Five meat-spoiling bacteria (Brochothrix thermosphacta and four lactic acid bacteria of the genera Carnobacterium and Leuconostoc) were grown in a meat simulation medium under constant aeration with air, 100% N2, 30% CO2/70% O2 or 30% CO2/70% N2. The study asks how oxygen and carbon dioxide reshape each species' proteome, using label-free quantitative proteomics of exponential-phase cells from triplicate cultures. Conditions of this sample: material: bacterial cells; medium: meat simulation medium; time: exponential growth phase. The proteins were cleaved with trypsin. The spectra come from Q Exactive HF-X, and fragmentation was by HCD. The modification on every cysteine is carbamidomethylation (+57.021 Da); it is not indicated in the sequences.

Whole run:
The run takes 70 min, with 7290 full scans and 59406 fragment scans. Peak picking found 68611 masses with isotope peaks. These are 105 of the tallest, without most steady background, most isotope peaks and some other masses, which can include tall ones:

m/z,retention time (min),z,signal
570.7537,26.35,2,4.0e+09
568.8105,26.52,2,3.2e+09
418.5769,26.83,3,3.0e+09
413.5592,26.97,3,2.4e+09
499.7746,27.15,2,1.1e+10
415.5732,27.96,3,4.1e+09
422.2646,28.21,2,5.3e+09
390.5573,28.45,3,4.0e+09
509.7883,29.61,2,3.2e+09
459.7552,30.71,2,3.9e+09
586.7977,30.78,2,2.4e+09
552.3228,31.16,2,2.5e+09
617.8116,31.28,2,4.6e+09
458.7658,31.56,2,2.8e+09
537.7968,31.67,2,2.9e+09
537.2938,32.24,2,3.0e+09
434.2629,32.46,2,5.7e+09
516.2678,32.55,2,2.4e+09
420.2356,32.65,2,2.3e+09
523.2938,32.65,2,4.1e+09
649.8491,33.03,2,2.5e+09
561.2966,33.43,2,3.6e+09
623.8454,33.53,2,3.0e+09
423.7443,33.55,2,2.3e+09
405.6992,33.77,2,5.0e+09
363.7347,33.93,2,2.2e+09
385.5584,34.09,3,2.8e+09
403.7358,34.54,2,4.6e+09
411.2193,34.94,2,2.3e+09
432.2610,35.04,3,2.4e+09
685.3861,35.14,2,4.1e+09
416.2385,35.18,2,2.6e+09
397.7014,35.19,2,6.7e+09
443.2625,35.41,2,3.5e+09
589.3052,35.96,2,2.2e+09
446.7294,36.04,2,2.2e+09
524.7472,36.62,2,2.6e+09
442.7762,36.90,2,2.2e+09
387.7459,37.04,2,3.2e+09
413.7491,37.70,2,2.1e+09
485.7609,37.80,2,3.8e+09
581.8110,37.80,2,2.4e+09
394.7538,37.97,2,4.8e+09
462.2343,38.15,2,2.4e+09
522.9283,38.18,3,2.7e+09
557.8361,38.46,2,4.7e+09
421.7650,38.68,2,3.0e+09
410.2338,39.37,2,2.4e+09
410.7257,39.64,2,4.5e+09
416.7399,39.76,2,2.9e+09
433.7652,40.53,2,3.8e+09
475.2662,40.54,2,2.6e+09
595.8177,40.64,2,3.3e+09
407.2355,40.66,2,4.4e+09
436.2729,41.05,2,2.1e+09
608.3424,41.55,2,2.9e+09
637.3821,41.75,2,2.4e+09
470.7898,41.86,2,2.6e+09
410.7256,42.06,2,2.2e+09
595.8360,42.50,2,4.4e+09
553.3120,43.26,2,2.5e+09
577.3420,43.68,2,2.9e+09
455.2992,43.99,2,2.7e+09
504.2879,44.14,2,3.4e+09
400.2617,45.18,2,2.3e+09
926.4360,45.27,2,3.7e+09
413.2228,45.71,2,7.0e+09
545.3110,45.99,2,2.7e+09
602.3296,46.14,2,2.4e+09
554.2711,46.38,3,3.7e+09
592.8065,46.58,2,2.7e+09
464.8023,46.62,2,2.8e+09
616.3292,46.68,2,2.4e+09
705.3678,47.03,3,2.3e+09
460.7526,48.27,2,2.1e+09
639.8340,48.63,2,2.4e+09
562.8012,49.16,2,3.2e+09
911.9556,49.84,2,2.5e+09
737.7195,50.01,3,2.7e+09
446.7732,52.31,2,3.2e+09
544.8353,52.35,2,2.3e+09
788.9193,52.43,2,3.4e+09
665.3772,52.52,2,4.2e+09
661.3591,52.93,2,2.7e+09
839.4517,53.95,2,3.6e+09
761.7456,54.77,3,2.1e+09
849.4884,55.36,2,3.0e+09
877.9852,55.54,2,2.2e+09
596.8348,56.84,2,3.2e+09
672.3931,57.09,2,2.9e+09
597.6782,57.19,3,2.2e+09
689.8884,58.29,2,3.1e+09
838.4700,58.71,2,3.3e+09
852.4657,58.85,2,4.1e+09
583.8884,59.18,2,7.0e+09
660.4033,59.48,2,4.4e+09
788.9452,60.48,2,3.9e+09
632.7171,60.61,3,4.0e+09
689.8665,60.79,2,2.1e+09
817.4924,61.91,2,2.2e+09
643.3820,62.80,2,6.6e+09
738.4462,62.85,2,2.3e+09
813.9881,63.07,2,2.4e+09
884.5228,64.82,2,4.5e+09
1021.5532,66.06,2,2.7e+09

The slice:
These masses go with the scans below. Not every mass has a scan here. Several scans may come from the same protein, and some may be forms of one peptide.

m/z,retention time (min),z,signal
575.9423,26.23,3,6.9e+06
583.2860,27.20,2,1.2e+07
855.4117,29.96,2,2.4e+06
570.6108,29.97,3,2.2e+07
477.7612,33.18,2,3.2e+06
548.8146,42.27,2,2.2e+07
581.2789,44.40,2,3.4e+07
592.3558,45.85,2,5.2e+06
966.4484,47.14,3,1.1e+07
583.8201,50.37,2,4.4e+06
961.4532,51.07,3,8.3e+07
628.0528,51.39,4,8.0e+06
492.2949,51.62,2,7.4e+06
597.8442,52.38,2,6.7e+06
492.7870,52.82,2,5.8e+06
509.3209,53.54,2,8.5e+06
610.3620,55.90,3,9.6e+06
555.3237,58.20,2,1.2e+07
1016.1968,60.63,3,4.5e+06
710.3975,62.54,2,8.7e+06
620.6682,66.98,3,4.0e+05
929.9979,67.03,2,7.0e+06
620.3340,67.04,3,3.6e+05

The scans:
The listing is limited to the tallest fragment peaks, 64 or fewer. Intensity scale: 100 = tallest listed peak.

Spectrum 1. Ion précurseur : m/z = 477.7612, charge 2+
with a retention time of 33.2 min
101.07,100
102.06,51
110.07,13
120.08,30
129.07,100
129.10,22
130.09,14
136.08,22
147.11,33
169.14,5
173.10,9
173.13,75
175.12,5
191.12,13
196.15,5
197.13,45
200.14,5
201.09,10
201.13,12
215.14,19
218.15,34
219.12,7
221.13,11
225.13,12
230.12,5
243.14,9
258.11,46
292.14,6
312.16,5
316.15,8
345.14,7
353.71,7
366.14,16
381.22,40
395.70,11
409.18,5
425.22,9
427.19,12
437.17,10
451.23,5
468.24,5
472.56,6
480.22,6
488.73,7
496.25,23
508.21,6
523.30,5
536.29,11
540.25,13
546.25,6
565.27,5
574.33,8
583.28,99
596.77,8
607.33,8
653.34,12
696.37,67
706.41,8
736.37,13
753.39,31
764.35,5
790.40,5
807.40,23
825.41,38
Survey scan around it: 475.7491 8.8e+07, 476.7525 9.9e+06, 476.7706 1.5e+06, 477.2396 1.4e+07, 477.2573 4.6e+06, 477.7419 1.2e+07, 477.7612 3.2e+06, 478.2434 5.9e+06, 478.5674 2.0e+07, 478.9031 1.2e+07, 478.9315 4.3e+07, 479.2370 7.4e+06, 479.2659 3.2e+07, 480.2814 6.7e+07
Peptide matches:
1. SITENYVK isolated at M+1 | 25%
2. anything else | 75%
From: GW domain-containing protein (BTBSAS_20132, A0A2X0S6A5), if the peptide is right
Fragment ions: 173.13 [a2] | 102.06 [imm E] | 147.11 [y1] | 753.39 [y6] | 807.40 [b7] | 129.10 [y1-18] | 136.08 [imm Y] | 130.09 [y1-17] | 201.13 [b2] | 523.30 [y4]

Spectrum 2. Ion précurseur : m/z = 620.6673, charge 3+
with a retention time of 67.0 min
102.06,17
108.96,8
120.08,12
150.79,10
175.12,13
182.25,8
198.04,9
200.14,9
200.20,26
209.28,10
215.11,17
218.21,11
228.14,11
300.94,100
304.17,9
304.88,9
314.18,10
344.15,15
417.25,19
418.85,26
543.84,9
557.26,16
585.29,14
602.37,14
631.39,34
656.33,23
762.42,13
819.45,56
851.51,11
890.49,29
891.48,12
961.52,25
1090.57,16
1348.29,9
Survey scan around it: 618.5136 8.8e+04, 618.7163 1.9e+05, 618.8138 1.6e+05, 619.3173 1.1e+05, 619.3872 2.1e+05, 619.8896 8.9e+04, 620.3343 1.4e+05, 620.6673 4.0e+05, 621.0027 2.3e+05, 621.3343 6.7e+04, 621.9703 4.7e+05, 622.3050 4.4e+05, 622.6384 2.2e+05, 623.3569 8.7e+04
Peptide matches:
1. VDEVAAAIEAAGMTIIER isolated at M+1 | 99%
From: Ribosomal protein L11 methyltransferase (prmA, A0A1D2L8J4)
Fragment ions: 819.45 [y7] | 631.39 [y5] | 890.49 [y8] | 961.52 [y9] | 656.33 [b7] | 417.25 [y3] | 215.11 [b2] | 102.06 [imm E] | 1090.57 [y10] | 344.15 [b3] | 585.29 [b6] | 175.12 [y1] | 762.42 [y6] | 314.18 [internal AIE] | 304.17 [y2]

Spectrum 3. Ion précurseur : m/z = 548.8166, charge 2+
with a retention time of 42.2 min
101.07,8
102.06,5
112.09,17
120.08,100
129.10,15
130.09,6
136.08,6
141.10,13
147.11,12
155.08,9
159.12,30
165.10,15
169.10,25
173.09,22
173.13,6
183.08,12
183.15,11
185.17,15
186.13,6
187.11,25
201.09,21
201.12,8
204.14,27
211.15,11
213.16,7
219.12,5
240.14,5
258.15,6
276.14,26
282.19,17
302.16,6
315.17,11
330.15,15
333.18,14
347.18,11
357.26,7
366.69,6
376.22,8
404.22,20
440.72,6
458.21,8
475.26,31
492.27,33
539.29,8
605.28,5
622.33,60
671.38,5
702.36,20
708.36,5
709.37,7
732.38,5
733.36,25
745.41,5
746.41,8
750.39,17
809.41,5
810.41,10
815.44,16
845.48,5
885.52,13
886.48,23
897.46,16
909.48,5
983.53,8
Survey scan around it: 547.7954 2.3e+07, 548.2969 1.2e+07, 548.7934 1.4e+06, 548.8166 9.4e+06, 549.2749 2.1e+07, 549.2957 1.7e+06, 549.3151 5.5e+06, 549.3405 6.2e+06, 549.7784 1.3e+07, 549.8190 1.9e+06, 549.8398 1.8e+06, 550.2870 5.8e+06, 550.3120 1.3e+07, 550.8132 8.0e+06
Peptide matches:
1. LPAIYYTQK | 99%
From: GW domain-containing protein (BTBSAS_20132, A0A2X0S6A5)
Fragment ions: 492.27 [y8^2+] | 886.48 [y7] | 702.36 [y5] | 282.19 [b3] | 815.44 [y6] | 129.10 [y1-18] | 147.11 [y1] | 211.15 [b2] | 183.15 [a2] | 983.53 [y8] | 376.22 [y3] | 539.29 [y4] | 101.07 [imm Q] | 258.15 [y2-17] | 130.09 [y1-17] | 136.08 [imm Y]
Looks chimeric with: EAFQFAAEGK/2 at m/z 549.27, with 201.09 [b2] | 204.14 [y2] | 333.18 [y3] | 404.22 [y4] | 475.26 [y5] | 622.33 [y6] | 750.39 [y7] | 897.46 [y8]

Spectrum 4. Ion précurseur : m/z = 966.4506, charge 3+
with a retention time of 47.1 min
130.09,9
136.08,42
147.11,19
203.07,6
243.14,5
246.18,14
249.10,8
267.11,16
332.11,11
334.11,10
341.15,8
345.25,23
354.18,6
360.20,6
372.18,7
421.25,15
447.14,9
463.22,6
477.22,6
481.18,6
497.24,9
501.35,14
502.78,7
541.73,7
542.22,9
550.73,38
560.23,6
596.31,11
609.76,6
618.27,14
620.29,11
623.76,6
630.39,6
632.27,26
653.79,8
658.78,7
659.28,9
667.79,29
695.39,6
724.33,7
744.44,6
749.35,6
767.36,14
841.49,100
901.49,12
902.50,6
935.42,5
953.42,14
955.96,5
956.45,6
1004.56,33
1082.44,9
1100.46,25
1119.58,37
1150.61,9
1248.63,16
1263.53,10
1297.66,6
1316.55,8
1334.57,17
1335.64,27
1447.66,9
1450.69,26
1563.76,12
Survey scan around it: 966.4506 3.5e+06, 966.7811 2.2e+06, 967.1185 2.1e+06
Peptide matches:
1. EHPQQFGEM(+15.99)YALDSEDYPNEGVVVK | 99%
From: Ribosomal protein L11 methyltransferase (prmA, A0A1D2L8J4)
Fragment ions: 841.49 [y8] | 136.08 [imm Y] | 550.73 [b9^2+] | 1119.58 [y10] | 1004.56 [y9] | 667.79 [b11^2+] | 632.27 [b10^2+] | 1450.69 [y13] | 1100.46 [b9] | 345.25 [y3] | 147.11 [y1] | 1334.57 [b11] | 1248.63 [y11] | 267.11 [b2] | 421.25 [y8^2+] | 501.35 [y5] | 767.36 [b6] | 246.18 [y2] | 953.42 [b8] | 1563.76 [y14] | 332.11 [internal DSE] | 596.31 [internal PNEGVV] | 620.29 [b5] | 334.11 [internal GEM(+15.99)] | 1263.53 [b10] | 1082.44 [b9-18] | 130.09 [y1-17] | 542.22 [b9-17^2+] | 659.28 [b11-17^2+] | 447.14 [internal DSED] | 1447.66 [b12] | 497.24 [internal PNEGV] | 341.15 [internal PNE] | 249.10 [b2-18] | 1316.55 [b11-18] | 658.78 [b11-18^2+] | 502.78 [y9^2+] | 724.33 [b12^2+] | 541.73 [b9-18^2+] | 630.39 [y6] | 463.22 [internal YALD] | 203.07 [internal DS] | 477.22 [b8^2+] | 744.44 [y7] | 354.18 [internal PQQ] | 749.35 [b6-18] | 481.18 [internal FGEM(+15.99)] | 623.76 [b10-17^2+] | 935.42 [b8-18]

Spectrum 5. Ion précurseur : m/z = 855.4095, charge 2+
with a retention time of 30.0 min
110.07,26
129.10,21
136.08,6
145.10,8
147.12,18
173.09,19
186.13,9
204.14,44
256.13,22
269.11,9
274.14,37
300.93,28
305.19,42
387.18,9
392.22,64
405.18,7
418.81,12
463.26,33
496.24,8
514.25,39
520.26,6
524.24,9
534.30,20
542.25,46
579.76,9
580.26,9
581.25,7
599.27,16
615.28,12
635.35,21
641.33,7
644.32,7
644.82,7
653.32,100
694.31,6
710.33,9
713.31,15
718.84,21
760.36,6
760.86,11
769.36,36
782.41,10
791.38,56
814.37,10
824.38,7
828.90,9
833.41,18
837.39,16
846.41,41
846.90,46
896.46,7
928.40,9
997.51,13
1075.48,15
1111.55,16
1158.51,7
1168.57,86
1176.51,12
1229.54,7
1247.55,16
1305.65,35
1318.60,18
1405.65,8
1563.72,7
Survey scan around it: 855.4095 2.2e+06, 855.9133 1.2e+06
Peptide matches:
1. TATMHGNTNFTAASTGK | 99%
From: GW domain-containing protein (BTBSAS_20132, A0A2X0S6A5)
Fragment ions: 653.32 [y13^2+] | 1168.57 [y12] | 392.22 [y4] | 846.90 [precursor-17^2+] | 542.25 [b5] | 204.14 [y2] | 305.19 [y3] | 846.41 [precursor-18^2+] | 514.25 [a5] | 274.14 [b3] | 769.36 [y15^2+] | 1305.65 [y13] | 463.26 [y5] | 110.07 [imm H] | 256.13 [b3-18] | 129.10 [y1-18] | 635.35 [y7] | 718.84 [y14^2+] | 534.30 [y6] | 173.09 [b2] | 1318.60 [b13] | 147.12 [y1] | 1111.55 [y11] | 1247.55 [b12] | 599.27 [b6] | 1075.48 [b10] | 713.31 [b7] | 997.51 [y10] | 615.28 [b12-18^2+] | 1176.51 [b11] | 760.86 [y15-17^2+] | 814.37 [b8] | 782.41 [y8] | 928.40 [b9] | 580.26 [b11-17^2+] | 186.13 [y2-18] | 387.18 [b4-18] | 579.76 [b11-18^2+] | 269.11 [internal MH] | 524.24 [b5-18] | 710.33 [y14-17^2+] | 1405.65 [b14] | 145.10 [a2] | 644.32 [y13-18^2+] | 644.82 [y13-17^2+] | 1563.72 [b16] | 581.25 [b6-18] | 1158.51 [b11-18] | 1229.54 [b12-18] | 896.46 [y9] | 405.18 [b4] | 694.31 [b14-18^2+] | 760.36 [y15-18^2+]

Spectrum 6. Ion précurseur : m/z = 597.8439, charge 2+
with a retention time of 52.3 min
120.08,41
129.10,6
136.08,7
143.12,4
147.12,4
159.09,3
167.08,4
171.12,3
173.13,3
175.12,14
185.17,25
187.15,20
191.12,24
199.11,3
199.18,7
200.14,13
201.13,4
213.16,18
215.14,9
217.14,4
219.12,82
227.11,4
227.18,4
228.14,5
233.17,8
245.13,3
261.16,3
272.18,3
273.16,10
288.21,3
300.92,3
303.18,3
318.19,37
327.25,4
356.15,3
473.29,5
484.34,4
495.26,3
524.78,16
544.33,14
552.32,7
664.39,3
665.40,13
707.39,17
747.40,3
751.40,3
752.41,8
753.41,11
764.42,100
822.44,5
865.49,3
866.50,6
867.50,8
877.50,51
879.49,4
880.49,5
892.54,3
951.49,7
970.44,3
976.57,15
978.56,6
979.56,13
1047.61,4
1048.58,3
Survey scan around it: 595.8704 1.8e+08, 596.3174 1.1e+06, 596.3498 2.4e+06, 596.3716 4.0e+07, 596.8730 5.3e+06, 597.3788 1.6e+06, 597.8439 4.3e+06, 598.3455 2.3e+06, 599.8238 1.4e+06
Peptide matches:
1. FAVIGYANALR | 99%
From: Putative metabolite dehydrogenase, NAD-binding (BTBSAS_180029, A0A2X0RZZ7)
Fragment ions: 764.42 [y7] | 219.12 [b2] | 877.50 [y8] | 120.08 [imm F] | 318.19 [b3] | 185.17 [internal VI-28] | 191.12 [a2] | 213.16 [internal VI] | 707.39 [y6] | 976.57 [y9] | 175.12 [y1] | 544.33 [y5] | 136.08 [imm Y] | 473.29 [y4] | 1047.61 [y10] | 143.12 [internal AV-28] | 171.12 [internal AV] | 288.21 [y2]

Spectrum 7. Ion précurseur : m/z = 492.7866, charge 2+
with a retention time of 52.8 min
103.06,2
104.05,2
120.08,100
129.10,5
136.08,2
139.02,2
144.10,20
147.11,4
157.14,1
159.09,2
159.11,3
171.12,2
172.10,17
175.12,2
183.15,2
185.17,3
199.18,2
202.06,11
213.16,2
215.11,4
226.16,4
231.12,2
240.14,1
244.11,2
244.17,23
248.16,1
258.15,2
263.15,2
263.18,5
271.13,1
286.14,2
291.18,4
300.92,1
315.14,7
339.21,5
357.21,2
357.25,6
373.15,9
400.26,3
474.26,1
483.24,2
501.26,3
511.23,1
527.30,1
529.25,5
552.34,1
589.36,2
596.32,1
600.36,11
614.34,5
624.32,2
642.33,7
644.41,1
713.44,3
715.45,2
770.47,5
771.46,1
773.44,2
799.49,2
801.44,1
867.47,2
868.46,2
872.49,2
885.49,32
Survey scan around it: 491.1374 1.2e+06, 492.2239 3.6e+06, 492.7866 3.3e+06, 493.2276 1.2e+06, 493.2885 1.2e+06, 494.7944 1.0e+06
Peptide matches:
1. VN(+0.98)GLGWLPK | 99%
From: GW domain-containing protein (BTBSAS_20132, A0A2X0S6A5)
Fragment ions: 885.49 [y8] | 244.17 [y2] | 600.36 [y5] | 357.25 [y3] | 770.47 [y7] | 129.10 [y1-18] | 147.11 [y1] | 215.11 [b2] | 226.16 [y2-18] | 713.44 [y6] | 286.14 [internal N(+0.98)GL] | 868.46 [y8-17] | 159.09 [imm W]

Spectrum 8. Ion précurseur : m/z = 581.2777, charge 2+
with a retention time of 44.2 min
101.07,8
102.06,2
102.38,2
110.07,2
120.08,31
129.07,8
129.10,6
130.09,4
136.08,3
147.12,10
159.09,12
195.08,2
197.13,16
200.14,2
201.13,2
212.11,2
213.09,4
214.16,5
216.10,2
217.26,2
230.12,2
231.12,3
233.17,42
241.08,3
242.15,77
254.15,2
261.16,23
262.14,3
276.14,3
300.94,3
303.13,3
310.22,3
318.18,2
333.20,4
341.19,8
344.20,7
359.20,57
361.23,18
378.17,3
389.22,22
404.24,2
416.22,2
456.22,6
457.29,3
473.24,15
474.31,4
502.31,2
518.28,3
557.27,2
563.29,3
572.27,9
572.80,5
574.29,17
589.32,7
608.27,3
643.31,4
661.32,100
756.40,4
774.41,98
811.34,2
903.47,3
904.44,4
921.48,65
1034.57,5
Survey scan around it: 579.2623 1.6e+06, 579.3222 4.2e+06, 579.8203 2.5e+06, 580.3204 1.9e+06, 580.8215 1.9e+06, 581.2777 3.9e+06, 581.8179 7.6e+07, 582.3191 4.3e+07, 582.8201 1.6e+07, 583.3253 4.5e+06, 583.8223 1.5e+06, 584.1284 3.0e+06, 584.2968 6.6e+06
Peptide matches:
1. QEEWANAWK | 90%
From: Ribosomal protein L11 methyltransferase (prmA, A0A1D2L8J4)
Fragment ions: 159.09 [imm W] | 147.12 [y1] | 572.27 [precursor-18^2+] | 101.07 [a1] | 589.32 [y5] | 129.10 [y1-18] | 333.20 [y2] | 130.09 [y1-17] | 904.44 [y7] | 241.08 [b2-17] | 518.28 [y4] | 230.12 [a2] | 811.34 [b7-18] | 404.24 [y3] | 102.06 [imm E]
Looks chimeric with: GALFISTNPDK/2 at m/z 581.82, with 129.07 [b2] | 242.15 [b3] | 262.14 [y2] | 359.20 [y3] | 389.22 [b4] | 473.24 [y4] | 502.31 [b5] | 574.29 [y5] | 661.32 [y6] | 774.41 [y7] | 921.48 [y8] | 1034.57 [y9]

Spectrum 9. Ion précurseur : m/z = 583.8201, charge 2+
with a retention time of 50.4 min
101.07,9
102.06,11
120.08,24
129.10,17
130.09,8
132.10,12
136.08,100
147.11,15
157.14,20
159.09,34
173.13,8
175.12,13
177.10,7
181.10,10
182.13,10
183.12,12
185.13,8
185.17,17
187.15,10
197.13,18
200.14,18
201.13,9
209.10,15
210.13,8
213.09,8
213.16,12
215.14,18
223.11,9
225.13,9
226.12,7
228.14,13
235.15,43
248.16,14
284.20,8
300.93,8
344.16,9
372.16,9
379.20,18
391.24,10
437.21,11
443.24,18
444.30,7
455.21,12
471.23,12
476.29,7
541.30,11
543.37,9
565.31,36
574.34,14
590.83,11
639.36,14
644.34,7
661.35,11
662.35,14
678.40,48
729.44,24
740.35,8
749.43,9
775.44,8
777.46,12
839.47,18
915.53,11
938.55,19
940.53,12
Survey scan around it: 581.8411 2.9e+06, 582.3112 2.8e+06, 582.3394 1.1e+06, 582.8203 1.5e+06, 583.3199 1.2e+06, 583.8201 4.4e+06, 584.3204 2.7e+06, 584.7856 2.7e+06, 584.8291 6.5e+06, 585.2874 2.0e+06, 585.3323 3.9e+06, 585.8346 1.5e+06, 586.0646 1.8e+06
Peptide matches:
1. EPYVISVMTK | 99%
From: GW domain-containing protein (BTBSAS_20132, A0A2X0S6A5)
Fragment ions: 136.08 [imm Y] | 678.40 [y6] | 565.31 [y5] | 379.20 [y3] | 129.10 [y1-18] | 147.11 [y1] | 209.10 [b2-18] | 248.16 [y2] | 940.53 [y8] | 471.23 [b4-18] | 777.46 [y7] | 102.06 [a1] | 372.16 [b3-18] | 130.09 [y1-17]
Looks chimeric with: QVVSLYSLTR/2 at m/z 583.34, with 175.12 [y1] | 228.14 [b2] | 476.29 [y4] | 639.36 [y5] | 839.47 [y7] | 938.55 [y8]

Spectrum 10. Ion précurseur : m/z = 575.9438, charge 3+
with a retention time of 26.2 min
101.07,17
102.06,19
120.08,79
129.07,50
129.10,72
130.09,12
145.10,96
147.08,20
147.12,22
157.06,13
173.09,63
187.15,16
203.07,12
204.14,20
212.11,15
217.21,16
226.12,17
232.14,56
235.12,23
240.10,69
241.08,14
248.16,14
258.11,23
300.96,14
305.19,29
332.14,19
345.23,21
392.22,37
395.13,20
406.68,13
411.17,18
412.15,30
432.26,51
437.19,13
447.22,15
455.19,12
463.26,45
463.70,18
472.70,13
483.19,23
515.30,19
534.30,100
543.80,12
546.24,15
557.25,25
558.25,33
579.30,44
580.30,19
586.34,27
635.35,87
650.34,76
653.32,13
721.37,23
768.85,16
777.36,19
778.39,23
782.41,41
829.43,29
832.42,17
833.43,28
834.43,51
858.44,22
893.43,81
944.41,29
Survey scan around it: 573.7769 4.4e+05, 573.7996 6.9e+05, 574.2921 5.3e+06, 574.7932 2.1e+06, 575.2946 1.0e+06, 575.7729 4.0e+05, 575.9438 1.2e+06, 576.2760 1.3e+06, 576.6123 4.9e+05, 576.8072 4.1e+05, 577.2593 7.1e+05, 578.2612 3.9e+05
Compared with scan 5, the neutral mass is about 16.01 Da heavier. The peaks in common include that scan's y2, y3, y4, y5, y6, y7, y8 and y13^2+. Shifted by that mass, divided by the ion's charge: that scan's b9 to 944.41, y15^2+ to 777.36.
Peptide matches:
1. TATM(+15.99)HGNTNFTAASTGK | 99%
From: GW domain-containing protein (BTBSAS_20132, A0A2X0S6A5)
Fragment ions: 534.30 [y6] | 145.10 [a2] | 635.35 [y7] | 120.08 [imm F] | 129.10 [y1-18] | 173.09 [b2] | 463.26 [y5] | 782.41 [y8] | 392.22 [y4] | 305.19 [y3] | 944.41 [b9] | 147.12 [y1] | 204.14 [y2] | 777.36 [y15^2+] | 463.70 [b9-18^2+] | 768.85 [y15-17^2+] | 546.24 [b10^2+] | 406.68 [b8-18^2+] | 653.32 [y13^2+] | 472.70 [b9^2+] | 130.09 [y1-17]
Looks chimeric with: EQNGAAM(+15.99)SLGR/2 at m/z 575.28, with 232.14 [y2] | 258.11 [b2] | 345.23 [y3] | 432.26 [y4] | 579.30 [y5] | 650.34 [y6] | 721.37 [y7]

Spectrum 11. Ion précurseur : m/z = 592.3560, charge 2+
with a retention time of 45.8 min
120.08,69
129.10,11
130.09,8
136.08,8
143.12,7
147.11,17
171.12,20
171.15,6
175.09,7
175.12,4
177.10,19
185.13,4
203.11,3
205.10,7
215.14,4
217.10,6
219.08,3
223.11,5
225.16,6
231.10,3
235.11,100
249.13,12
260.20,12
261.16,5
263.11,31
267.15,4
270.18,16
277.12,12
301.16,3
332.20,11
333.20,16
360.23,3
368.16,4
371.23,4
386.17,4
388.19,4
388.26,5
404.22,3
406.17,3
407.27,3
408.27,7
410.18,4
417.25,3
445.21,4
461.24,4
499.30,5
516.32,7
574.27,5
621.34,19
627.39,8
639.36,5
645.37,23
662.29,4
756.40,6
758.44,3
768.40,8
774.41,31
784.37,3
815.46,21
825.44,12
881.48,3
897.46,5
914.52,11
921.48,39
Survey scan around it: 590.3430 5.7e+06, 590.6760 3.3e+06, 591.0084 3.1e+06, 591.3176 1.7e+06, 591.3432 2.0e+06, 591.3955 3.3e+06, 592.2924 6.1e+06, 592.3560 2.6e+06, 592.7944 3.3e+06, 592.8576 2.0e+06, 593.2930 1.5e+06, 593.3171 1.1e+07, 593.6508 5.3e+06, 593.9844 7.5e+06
Peptide matches:
1. VAVVGMGPIVNK | 99%
From: Phosphate-binding protein (pstS, A0A1D2LUP7)
Fragment ions: 815.46 [y8] | 171.12 [b2] | 147.11 [y1] | 270.18 [b3] | 914.52 [y9] | 129.10 [y1-18] | 627.39 [y6] | 130.09 [y1-17] | 143.12 [a2] | 261.16 [y2] | 360.23 [y3] | 758.44 [y7]
Looks chimeric with: DFFEEQQIK/2 at m/z 592.29, with 260.20 [y2] | 263.11 [b2] | 388.26 [y3] | 410.18 [b3] | 516.32 [y4] | 645.37 [y5] | 774.41 [y6] | 921.48 [y7]

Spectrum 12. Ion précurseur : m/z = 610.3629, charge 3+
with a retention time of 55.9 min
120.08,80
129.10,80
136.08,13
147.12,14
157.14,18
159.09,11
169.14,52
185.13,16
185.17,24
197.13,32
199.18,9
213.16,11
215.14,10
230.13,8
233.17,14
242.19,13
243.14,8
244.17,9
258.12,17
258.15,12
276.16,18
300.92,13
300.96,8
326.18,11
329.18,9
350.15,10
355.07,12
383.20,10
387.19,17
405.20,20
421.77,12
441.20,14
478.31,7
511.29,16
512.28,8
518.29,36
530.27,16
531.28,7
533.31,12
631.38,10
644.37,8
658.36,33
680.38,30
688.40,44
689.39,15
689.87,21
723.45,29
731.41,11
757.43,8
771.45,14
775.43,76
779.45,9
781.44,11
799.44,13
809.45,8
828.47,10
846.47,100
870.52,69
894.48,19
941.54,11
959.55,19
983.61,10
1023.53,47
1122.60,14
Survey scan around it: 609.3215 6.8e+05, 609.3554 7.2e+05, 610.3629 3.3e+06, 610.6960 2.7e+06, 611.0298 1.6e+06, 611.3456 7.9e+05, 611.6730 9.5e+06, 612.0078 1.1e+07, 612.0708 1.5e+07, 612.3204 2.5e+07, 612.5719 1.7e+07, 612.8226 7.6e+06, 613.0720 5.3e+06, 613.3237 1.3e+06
Peptide matches:
1. VLKPN(+0.98)GLFIASGIIEEK | 90%
From: Ribosomal protein L11 methyltransferase (prmA, A0A1D2L8J4)
Fragment ions: 846.47 [y8] | 120.08 [imm F] | 129.10 [y1-18] | 775.43 [y7] | 870.52 [b8] | 688.40 [y6] | 518.29 [y4] | 723.45 [b7] | 185.17 [a2] | 405.20 [y3] | 959.55 [y9] | 157.14 [internal IA-28] | 276.16 [y2] | 387.19 [y3-18] | 530.27 [internal PN(+0.98)GLF] | 185.13 [internal IA] | 147.12 [y1] | 242.19 [internal LK] | 258.15 [y2-18] | 213.16 [b2] | 941.54 [y9-18] | 215.14 [internal IE-28] | 631.38 [y5] | 383.20 [internal PN(+0.98)GL] | 983.61 [b9] | 329.18 [internal IASG] | 243.14 [internal IE] | 757.43 [y7-18]

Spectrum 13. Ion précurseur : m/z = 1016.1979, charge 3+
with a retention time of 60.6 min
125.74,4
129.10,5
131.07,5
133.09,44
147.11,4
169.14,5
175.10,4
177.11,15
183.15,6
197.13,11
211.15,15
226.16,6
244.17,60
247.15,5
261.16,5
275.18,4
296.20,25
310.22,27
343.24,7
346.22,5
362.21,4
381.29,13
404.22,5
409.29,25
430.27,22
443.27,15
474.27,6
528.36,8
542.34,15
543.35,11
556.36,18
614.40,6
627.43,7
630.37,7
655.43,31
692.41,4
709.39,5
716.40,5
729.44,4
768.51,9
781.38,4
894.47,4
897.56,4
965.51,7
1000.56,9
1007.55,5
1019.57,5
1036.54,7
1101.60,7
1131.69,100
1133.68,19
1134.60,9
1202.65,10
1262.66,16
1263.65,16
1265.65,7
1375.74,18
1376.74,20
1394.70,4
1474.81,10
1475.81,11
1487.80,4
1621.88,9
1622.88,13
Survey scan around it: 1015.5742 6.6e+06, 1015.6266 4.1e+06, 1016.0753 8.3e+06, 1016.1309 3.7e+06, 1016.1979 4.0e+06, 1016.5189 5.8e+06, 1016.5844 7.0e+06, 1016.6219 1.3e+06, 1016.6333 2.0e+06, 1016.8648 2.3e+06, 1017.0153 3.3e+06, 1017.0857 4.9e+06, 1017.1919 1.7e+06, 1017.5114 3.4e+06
Peptide matches:
1. AAQENIDYNKVDGVVEVTTGNLLEGIER | 60%
2. anything else | 40%
From: Ribosomal protein L11 methyltransferase (prmA, A0A1D2L8J4), if the peptide is right
Fragment ions: 1202.65 [y11] | 1000.56 [y9] | 1101.60 [y10] | 474.27 [y4] | 716.40 [y6]
Looks chimeric with: LPVVFVIENNQYAISVPK/2 at m/z 1015.58, with 147.11 [y1] | 211.15 [b2] | 244.17 [y2] | 310.22 [b3] | 343.24 [y3] | 409.29 [b4] | 430.27 [y4] | 556.36 [b5] | 614.40 [y6] | 655.43 [b6] | 768.51 [b7] | 897.56 [b8] | 1019.57 [y9] | 1262.66 [y11] | 1375.74 [y12] | 1474.81 [y13] | 1621.88 [y14]

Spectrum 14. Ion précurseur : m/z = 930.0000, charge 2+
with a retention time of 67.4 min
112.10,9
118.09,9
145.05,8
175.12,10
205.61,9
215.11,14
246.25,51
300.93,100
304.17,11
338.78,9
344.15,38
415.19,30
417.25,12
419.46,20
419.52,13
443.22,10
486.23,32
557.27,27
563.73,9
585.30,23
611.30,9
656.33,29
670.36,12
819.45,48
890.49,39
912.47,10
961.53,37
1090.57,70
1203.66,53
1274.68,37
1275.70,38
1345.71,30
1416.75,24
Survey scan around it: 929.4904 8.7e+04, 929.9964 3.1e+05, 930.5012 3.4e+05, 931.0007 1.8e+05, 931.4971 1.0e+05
Peptide matches:
1. VDEVAAAIEAAGMTIIER | 99%
From: Ribosomal protein L11 methyltransferase (prmA, A0A1D2L8J4)
Fragment ions: 1090.57 [y10] | 1203.66 [y11] | 819.45 [y7] | 890.49 [y8] | 344.15 [b3] | 961.53 [y9] | 1274.68 [y12] | 415.19 [internal DEVA] | 1345.71 [y13] | 656.33 [b7] | 1416.75 [y14] | 585.30 [b6] | 215.11 [b2] | 417.25 [y3] | 304.17 [y2] | 443.22 [b4] | 175.12 [y1]

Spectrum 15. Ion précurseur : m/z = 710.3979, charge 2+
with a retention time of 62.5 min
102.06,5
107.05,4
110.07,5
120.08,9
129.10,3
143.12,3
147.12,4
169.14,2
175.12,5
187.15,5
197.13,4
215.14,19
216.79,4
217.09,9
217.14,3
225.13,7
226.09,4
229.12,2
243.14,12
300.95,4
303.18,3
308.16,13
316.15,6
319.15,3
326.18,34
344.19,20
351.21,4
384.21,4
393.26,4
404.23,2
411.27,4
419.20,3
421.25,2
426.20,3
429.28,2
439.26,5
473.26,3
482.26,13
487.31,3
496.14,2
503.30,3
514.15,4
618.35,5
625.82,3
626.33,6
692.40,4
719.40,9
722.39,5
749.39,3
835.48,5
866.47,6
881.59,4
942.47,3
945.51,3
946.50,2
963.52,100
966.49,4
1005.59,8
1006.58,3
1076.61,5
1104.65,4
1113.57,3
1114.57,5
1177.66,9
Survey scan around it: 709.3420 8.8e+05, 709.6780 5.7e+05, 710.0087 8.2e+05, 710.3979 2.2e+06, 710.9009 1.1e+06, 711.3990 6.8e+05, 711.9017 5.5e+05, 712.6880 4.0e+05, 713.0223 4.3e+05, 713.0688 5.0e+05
Peptide matches:
1. ELTLPFTMALGAR | 99%
From: Putative metabolite dehydrogenase, NAD-binding (BTBSAS_180029, A0A2X0RZZ7)
Fragment ions: 963.52 [y9] | 326.18 [b3-18] | 344.19 [b3] | 215.14 [a2] | 482.26 [y9^2+] | 243.14 [b2] | 719.40 [y7] | 120.08 [imm F] | 1177.66 [y11] | 225.13 [b2-18] | 866.47 [y8] | 618.35 [y6] | 439.26 [b4-18] | 1076.61 [y10] | 102.06 [a1] | 175.12 [y1] | 487.31 [y5] | 945.51 [y9-18] | 473.26 [y9-18^2+] | 303.18 [y3] | 946.50 [y9-17]
Looks chimeric with: SEVVGLLSAEIFR/2 at m/z 710.41, with 217.09 [b2] | 316.15 [b3] | 722.39 [y6] | 835.48 [y7] | 1005.59 [y9]

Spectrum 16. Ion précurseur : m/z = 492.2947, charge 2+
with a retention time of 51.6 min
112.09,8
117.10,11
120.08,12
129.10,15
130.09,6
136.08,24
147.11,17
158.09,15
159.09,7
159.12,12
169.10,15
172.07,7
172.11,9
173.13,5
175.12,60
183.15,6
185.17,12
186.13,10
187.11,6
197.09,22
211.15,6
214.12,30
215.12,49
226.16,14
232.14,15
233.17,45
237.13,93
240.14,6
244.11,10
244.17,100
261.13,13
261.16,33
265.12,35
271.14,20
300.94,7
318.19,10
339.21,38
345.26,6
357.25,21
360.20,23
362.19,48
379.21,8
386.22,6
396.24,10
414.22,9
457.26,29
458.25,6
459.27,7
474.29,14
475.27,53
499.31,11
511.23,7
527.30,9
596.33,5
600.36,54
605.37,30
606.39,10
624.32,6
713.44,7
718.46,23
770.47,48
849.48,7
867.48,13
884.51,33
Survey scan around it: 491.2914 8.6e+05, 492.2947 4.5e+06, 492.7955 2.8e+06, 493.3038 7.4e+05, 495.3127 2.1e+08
Against scan 7, this peptide measures about 0.98 Da lighter. The peaks in common include that scan's y1, y2, y3, y5, y6 and y7. Moved by the same mass: scan 7's b2 to 214.12, y8 to 884.51.
Peptide matches:
1. VNGLGWLPK | 99%
From: GW domain-containing protein (BTBSAS_20132, A0A2X0S6A5)
Fragment ions: 244.17 [y2] | 600.36 [y5] | 770.47 [y7] | 884.51 [y8] | 214.12 [b2] | 197.09 [b2-17] | 357.25 [y3] | 271.14 [b3] | 147.11 [y1] | 129.10 [y1-18] | 226.16 [y2-18] | 867.48 [y8-17] | 186.13 [a2] | 414.22 [internal GLGW] | 713.44 [y6] | 159.09 [imm W] | 130.09 [y1-17]

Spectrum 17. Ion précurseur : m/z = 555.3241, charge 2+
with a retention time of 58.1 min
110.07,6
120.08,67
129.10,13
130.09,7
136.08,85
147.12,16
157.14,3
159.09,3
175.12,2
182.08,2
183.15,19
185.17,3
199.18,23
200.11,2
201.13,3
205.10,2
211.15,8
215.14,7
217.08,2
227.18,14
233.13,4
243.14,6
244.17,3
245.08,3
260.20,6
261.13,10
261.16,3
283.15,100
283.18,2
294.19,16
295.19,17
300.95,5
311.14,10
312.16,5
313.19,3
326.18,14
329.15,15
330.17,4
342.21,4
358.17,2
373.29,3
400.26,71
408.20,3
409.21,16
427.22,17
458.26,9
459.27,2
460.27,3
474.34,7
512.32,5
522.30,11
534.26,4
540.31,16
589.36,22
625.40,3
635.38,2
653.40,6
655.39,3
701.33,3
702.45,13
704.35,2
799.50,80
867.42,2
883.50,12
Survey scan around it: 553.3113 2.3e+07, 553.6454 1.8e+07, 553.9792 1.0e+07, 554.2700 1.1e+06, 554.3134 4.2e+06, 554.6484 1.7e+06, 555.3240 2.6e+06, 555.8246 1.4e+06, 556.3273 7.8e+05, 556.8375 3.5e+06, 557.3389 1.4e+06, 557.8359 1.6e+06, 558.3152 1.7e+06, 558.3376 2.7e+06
Peptide matches:
1. YFPIDTILK | 98%
From: GW domain-containing protein (BTBSAS_20132, A0A2X0S6A5)
Fragment ions: 283.15 [a2] | 136.08 [imm Y] | 799.50 [y7] | 400.26 [y7^2+] | 120.08 [imm F] | 199.18 [internal IL-28] | 589.36 [y5] | 183.15 [internal PI-28] | 427.22 [internal PIDT] | 540.31 [internal PIDTI] | 147.12 [y1] | 326.18 [internal PID] | 227.18 [internal IL] | 702.45 [y6] | 129.10 [y1-18] | 311.14 [b2] | 211.15 [internal PI] | 215.14 [internal TI] | 130.09 [y1-17] | 474.34 [y4] | 260.20 [y2] | 312.16 [internal IDT-18] | 330.17 [internal IDT] | 373.29 [y3] | 408.20 [b3] | 217.08 [internal DT]

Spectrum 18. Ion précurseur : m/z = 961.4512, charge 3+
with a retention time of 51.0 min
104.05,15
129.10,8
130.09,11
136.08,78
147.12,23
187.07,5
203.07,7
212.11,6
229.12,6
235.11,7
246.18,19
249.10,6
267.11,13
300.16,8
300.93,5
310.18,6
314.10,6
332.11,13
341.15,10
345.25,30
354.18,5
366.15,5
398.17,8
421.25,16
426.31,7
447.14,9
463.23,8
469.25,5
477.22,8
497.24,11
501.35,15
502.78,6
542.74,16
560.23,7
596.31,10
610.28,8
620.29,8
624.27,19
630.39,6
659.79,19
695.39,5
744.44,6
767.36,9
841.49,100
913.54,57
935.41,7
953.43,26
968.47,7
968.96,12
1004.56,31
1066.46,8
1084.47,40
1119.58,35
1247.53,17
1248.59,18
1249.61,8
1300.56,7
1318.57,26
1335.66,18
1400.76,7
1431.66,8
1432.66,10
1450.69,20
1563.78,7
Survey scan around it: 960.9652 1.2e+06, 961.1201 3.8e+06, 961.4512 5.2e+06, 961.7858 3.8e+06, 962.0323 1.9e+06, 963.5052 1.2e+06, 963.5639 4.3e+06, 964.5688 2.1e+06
Peptide matches:
1. EHPQQFGEMYALDSEDYPNEGVVVK isolated at M+1 | 99%
From: Ribosomal protein L11 methyltransferase (prmA, A0A1D2L8J4)
Fragment ions: 841.49 [y8] | 136.08 [imm Y] | 1084.47 [b9] | 1119.58 [y10] | 1004.56 [y9] | 345.25 [y3] | 953.43 [b8] | 1318.57 [b11] | 147.12 [y1] | 1450.69 [y13] | 659.79 [b11^2+] | 624.27 [b10^2+] | 246.18 [y2] | 1335.66 [y12] | 1247.53 [b10] | 421.25 [y8^2+] | 542.74 [b9^2+] | 501.35 [y5] | 104.05 [imm M] | 267.11 [b2] | 332.11 [internal DSE] | 497.24 [internal PNEGV] | 130.09 [y1-17] | 596.31 [internal PNEGVV] | 341.15 [internal PNE] | 1432.66 [b12 M+1] | 447.14 [internal DSED] | 767.36 [b6] | 620.29 [b5] | 1066.46 [b9-18] | 477.22 [b8^2+] | 129.10 [y1-18] | 463.23 [internal YALD] | 1431.66 [b12] | 398.17 [internal PNEG] | 300.16 [internal ALD] | 426.31 [y4-18] | 935.41 [b8-18] | 1563.78 [y14] | 1300.56 [b11-18] | 235.11 [internal YA] | 203.07 [internal DS] | 314.10 [internal DSE-18] | 744.44 [y7] | 502.78 [y9^2+] | 630.39 [y6] | 249.10 [b2-18] | 229.12 [internal LD] | 212.11 [internal PN] | 187.07 [internal GE] | 366.15 [internal MYA] | 354.18 [internal PQQ]

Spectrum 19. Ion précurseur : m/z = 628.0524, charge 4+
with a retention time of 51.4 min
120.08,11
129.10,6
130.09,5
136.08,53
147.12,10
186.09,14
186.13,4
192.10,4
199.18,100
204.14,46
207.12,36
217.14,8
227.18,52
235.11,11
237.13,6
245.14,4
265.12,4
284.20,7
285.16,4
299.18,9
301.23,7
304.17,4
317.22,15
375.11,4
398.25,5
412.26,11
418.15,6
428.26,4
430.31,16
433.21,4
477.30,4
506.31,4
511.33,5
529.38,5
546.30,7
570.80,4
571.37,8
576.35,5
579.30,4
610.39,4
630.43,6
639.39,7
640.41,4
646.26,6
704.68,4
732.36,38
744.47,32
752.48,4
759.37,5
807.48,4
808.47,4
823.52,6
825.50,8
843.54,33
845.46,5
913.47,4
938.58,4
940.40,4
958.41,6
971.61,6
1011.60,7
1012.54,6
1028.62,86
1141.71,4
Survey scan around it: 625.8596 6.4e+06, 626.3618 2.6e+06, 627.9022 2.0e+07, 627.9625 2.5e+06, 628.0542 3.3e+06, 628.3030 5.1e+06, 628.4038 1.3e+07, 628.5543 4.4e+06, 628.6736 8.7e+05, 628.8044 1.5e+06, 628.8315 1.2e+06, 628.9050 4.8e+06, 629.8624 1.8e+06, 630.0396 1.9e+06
Peptide matches:
1. AYYTADEHENTDFEAIHELIK | 90%
From: Ribosomal protein L11 methyltransferase (prmA, A0A1D2L8J4)
Fragment ions: 136.08 [imm Y] | 207.12 [a2] | 412.26 [y7^2+] | 120.08 [imm F] | 235.11 [b2] | 147.12 [y1] | 639.39 [y5] | 129.10 [y1-18] | 823.52 [y7] | 130.09 [y1-17] | 704.68 [y18^3+] | 752.48 [y6]
Looks chimeric with: LLGQVNTVLIGK/2 at m/z 627.90, with 204.14 [y2] | 227.18 [b2] | 284.20 [b3] | 317.22 [y3] | 430.31 [y4] | 511.33 [b5] | 529.38 [y5] | 630.43 [y6] | 744.47 [y7] | 825.50 [b8] | 843.54 [y8] | 938.58 [b9] | 971.61 [y9] | 1028.62 [y10] | 1141.71 [y11]

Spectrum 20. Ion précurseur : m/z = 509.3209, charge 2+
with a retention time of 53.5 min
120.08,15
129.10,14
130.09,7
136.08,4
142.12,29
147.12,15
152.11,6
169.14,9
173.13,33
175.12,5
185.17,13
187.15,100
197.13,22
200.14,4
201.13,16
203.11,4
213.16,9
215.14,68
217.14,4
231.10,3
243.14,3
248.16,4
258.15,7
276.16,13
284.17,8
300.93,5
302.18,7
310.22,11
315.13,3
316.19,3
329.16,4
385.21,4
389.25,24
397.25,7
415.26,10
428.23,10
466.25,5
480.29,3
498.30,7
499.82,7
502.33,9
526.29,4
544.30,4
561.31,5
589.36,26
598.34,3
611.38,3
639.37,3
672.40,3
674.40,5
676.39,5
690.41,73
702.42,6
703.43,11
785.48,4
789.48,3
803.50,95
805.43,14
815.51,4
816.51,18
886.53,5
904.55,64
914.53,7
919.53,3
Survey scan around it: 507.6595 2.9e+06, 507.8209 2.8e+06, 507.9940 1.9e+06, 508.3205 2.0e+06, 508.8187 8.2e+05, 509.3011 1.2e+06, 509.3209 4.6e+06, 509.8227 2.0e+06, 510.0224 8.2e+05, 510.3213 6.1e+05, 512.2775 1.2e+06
Peptide matches:
1. ITITSILEK | 99%
From: Putative metabolite dehydrogenase, NAD-binding (BTBSAS_180029, A0A2X0RZZ7)
Fragment ions: 187.15 [a2] | 803.50 [y7] | 690.41 [y6] | 215.14 [b2] | 904.55 [y8] | 173.13 [internal SI-28] | 589.36 [y5] | 389.25 [y3] | 197.13 [b2-18] | 201.13 [internal SI] | 147.12 [y1] | 129.10 [y1-18] | 276.16 [y2] | 310.22 [b3-18] | 415.26 [internal ITSI] | 502.33 [y4] | 284.17 [internal ITS-18] | 302.18 [internal ITS] | 498.30 [b5-18] | 258.15 [y2-18] | 130.09 [y1-17] | 886.53 [y8-18] | 785.48 [y7-18] | 243.14 [internal LE] | 672.40 [y6-18] | 316.19 [internal TIT] | 611.38 [b6-18]

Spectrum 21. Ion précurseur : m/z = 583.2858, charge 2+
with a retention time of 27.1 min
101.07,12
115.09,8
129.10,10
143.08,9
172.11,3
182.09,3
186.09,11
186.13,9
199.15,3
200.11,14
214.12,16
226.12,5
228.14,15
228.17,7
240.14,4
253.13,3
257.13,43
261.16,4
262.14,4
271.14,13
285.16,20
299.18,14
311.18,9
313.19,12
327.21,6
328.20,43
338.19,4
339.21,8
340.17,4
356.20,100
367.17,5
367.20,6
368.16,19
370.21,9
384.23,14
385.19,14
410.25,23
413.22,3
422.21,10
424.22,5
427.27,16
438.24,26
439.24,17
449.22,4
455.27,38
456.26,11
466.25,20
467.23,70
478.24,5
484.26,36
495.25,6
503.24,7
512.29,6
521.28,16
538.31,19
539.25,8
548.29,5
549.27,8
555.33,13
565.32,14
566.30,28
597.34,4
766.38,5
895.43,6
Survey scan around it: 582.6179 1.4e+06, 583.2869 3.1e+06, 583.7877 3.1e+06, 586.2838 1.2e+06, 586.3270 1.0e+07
Peptide matches:
1. AAQENIDYNK | 90%
From: Ribosomal protein L11 methyltransferase (prmA, A0A1D2L8J4)
Fragment ions: 271.14 [b3] | 101.07 [imm Q] | 129.10 [y1-18] | 143.08 [b2] | 539.25 [y4] | 115.09 [a2] | 503.24 [y8-18^2+] | 895.43 [y7] | 766.38 [y6] | 261.16 [y2] | 253.13 [b3-18]

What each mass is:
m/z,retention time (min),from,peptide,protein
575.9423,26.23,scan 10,TATM(+15.99)HGNTNFTAASTGK,GW domain-containing protein (A0A2X0S6A5)
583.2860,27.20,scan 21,AAQENIDYNK,prmA
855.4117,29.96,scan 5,TATMHGNTNFTAASTGK,GW domain-containing protein (A0A2X0S6A5)
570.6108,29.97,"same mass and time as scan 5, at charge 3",TATMHGNTNFTAASTGK,GW domain-containing protein (A0A2X0S6A5)
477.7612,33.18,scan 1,SITENYVK isolated at M+1 (only a guess),"GW domain-containing protein (A0A2X0S6A5), if the peptide is right"
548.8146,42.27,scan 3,LPAIYYTQK,GW domain-containing protein (A0A2X0S6A5)
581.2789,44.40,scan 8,QEEWANAWK,prmA
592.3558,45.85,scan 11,VAVVGMGPIVNK,pstS
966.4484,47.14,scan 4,EHPQQFGEM(+15.99)YALDSEDYPNEGVVVK,prmA
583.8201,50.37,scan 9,EPYVISVMTK,GW domain-containing protein (A0A2X0S6A5)
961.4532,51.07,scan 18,EHPQQFGEMYALDSEDYPNEGVVVK isolated at M+1,prmA
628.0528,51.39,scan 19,AYYTADEHENTDFEAIHELIK,prmA
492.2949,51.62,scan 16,VNGLGWLPK,GW domain-containing protein (A0A2X0S6A5)
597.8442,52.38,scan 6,FAVIGYANALR,"Putative metabolite dehydrogenase, NAD-binding (A0A2X0RZZ7)"
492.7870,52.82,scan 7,VN(+0.98)GLGWLPK,GW domain-containing protein (A0A2X0S6A5)
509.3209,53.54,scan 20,ITITSILEK,"Putative metabolite dehydrogenase, NAD-binding (A0A2X0RZZ7)"
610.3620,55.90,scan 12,VLKPN(+0.98)GLFIASGIIEEK,prmA
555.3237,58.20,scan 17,YFPIDTILK,GW domain-containing protein (A0A2X0S6A5)
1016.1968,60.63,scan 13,AAQENIDYNKVDGVVEVTTGNLLEGIER (uncertain),"prmA, if the peptide is right"
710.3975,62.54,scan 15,ELTLPFTMALGAR,"Putative metabolite dehydrogenase, NAD-binding (A0A2X0RZZ7)"
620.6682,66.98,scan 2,VDEVAAAIEAAGMTIIER isolated at M+1,prmA
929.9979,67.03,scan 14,VDEVAAAIEAAGMTIIER,prmA
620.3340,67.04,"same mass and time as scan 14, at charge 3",VDEVAAAIEAAGMTIIER,prmA

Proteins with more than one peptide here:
- Scans 2, 4, 8, 12, 14, 18, 19 and 21: 6 peptides of Ribosomal protein L11 methyltransferase (prmA, A0A1D2L8J4). These scans cover residues 41-86, 107-115, 213-222 and 264-298 of its 313 residues. Scan 13 may belong here too.
- Scans 3, 5, 7, 9, 10, 16 and 17: 5 peptides of GW domain-containing protein (BTBSAS_20132, A0A2X0S6A5). These scans cover residues 253-261, 299-324, 366-374 and 480-489 of its 509 residues. Scan 1 may belong here too.
- Scans 6, 15 and 20: 3 peptides of Putative metabolite dehydrogenase, NAD-binding (BTBSAS_180029, A0A2X0RZZ7). These scans cover residues 65-73, 153-163 and 223-235 of its 255 residues.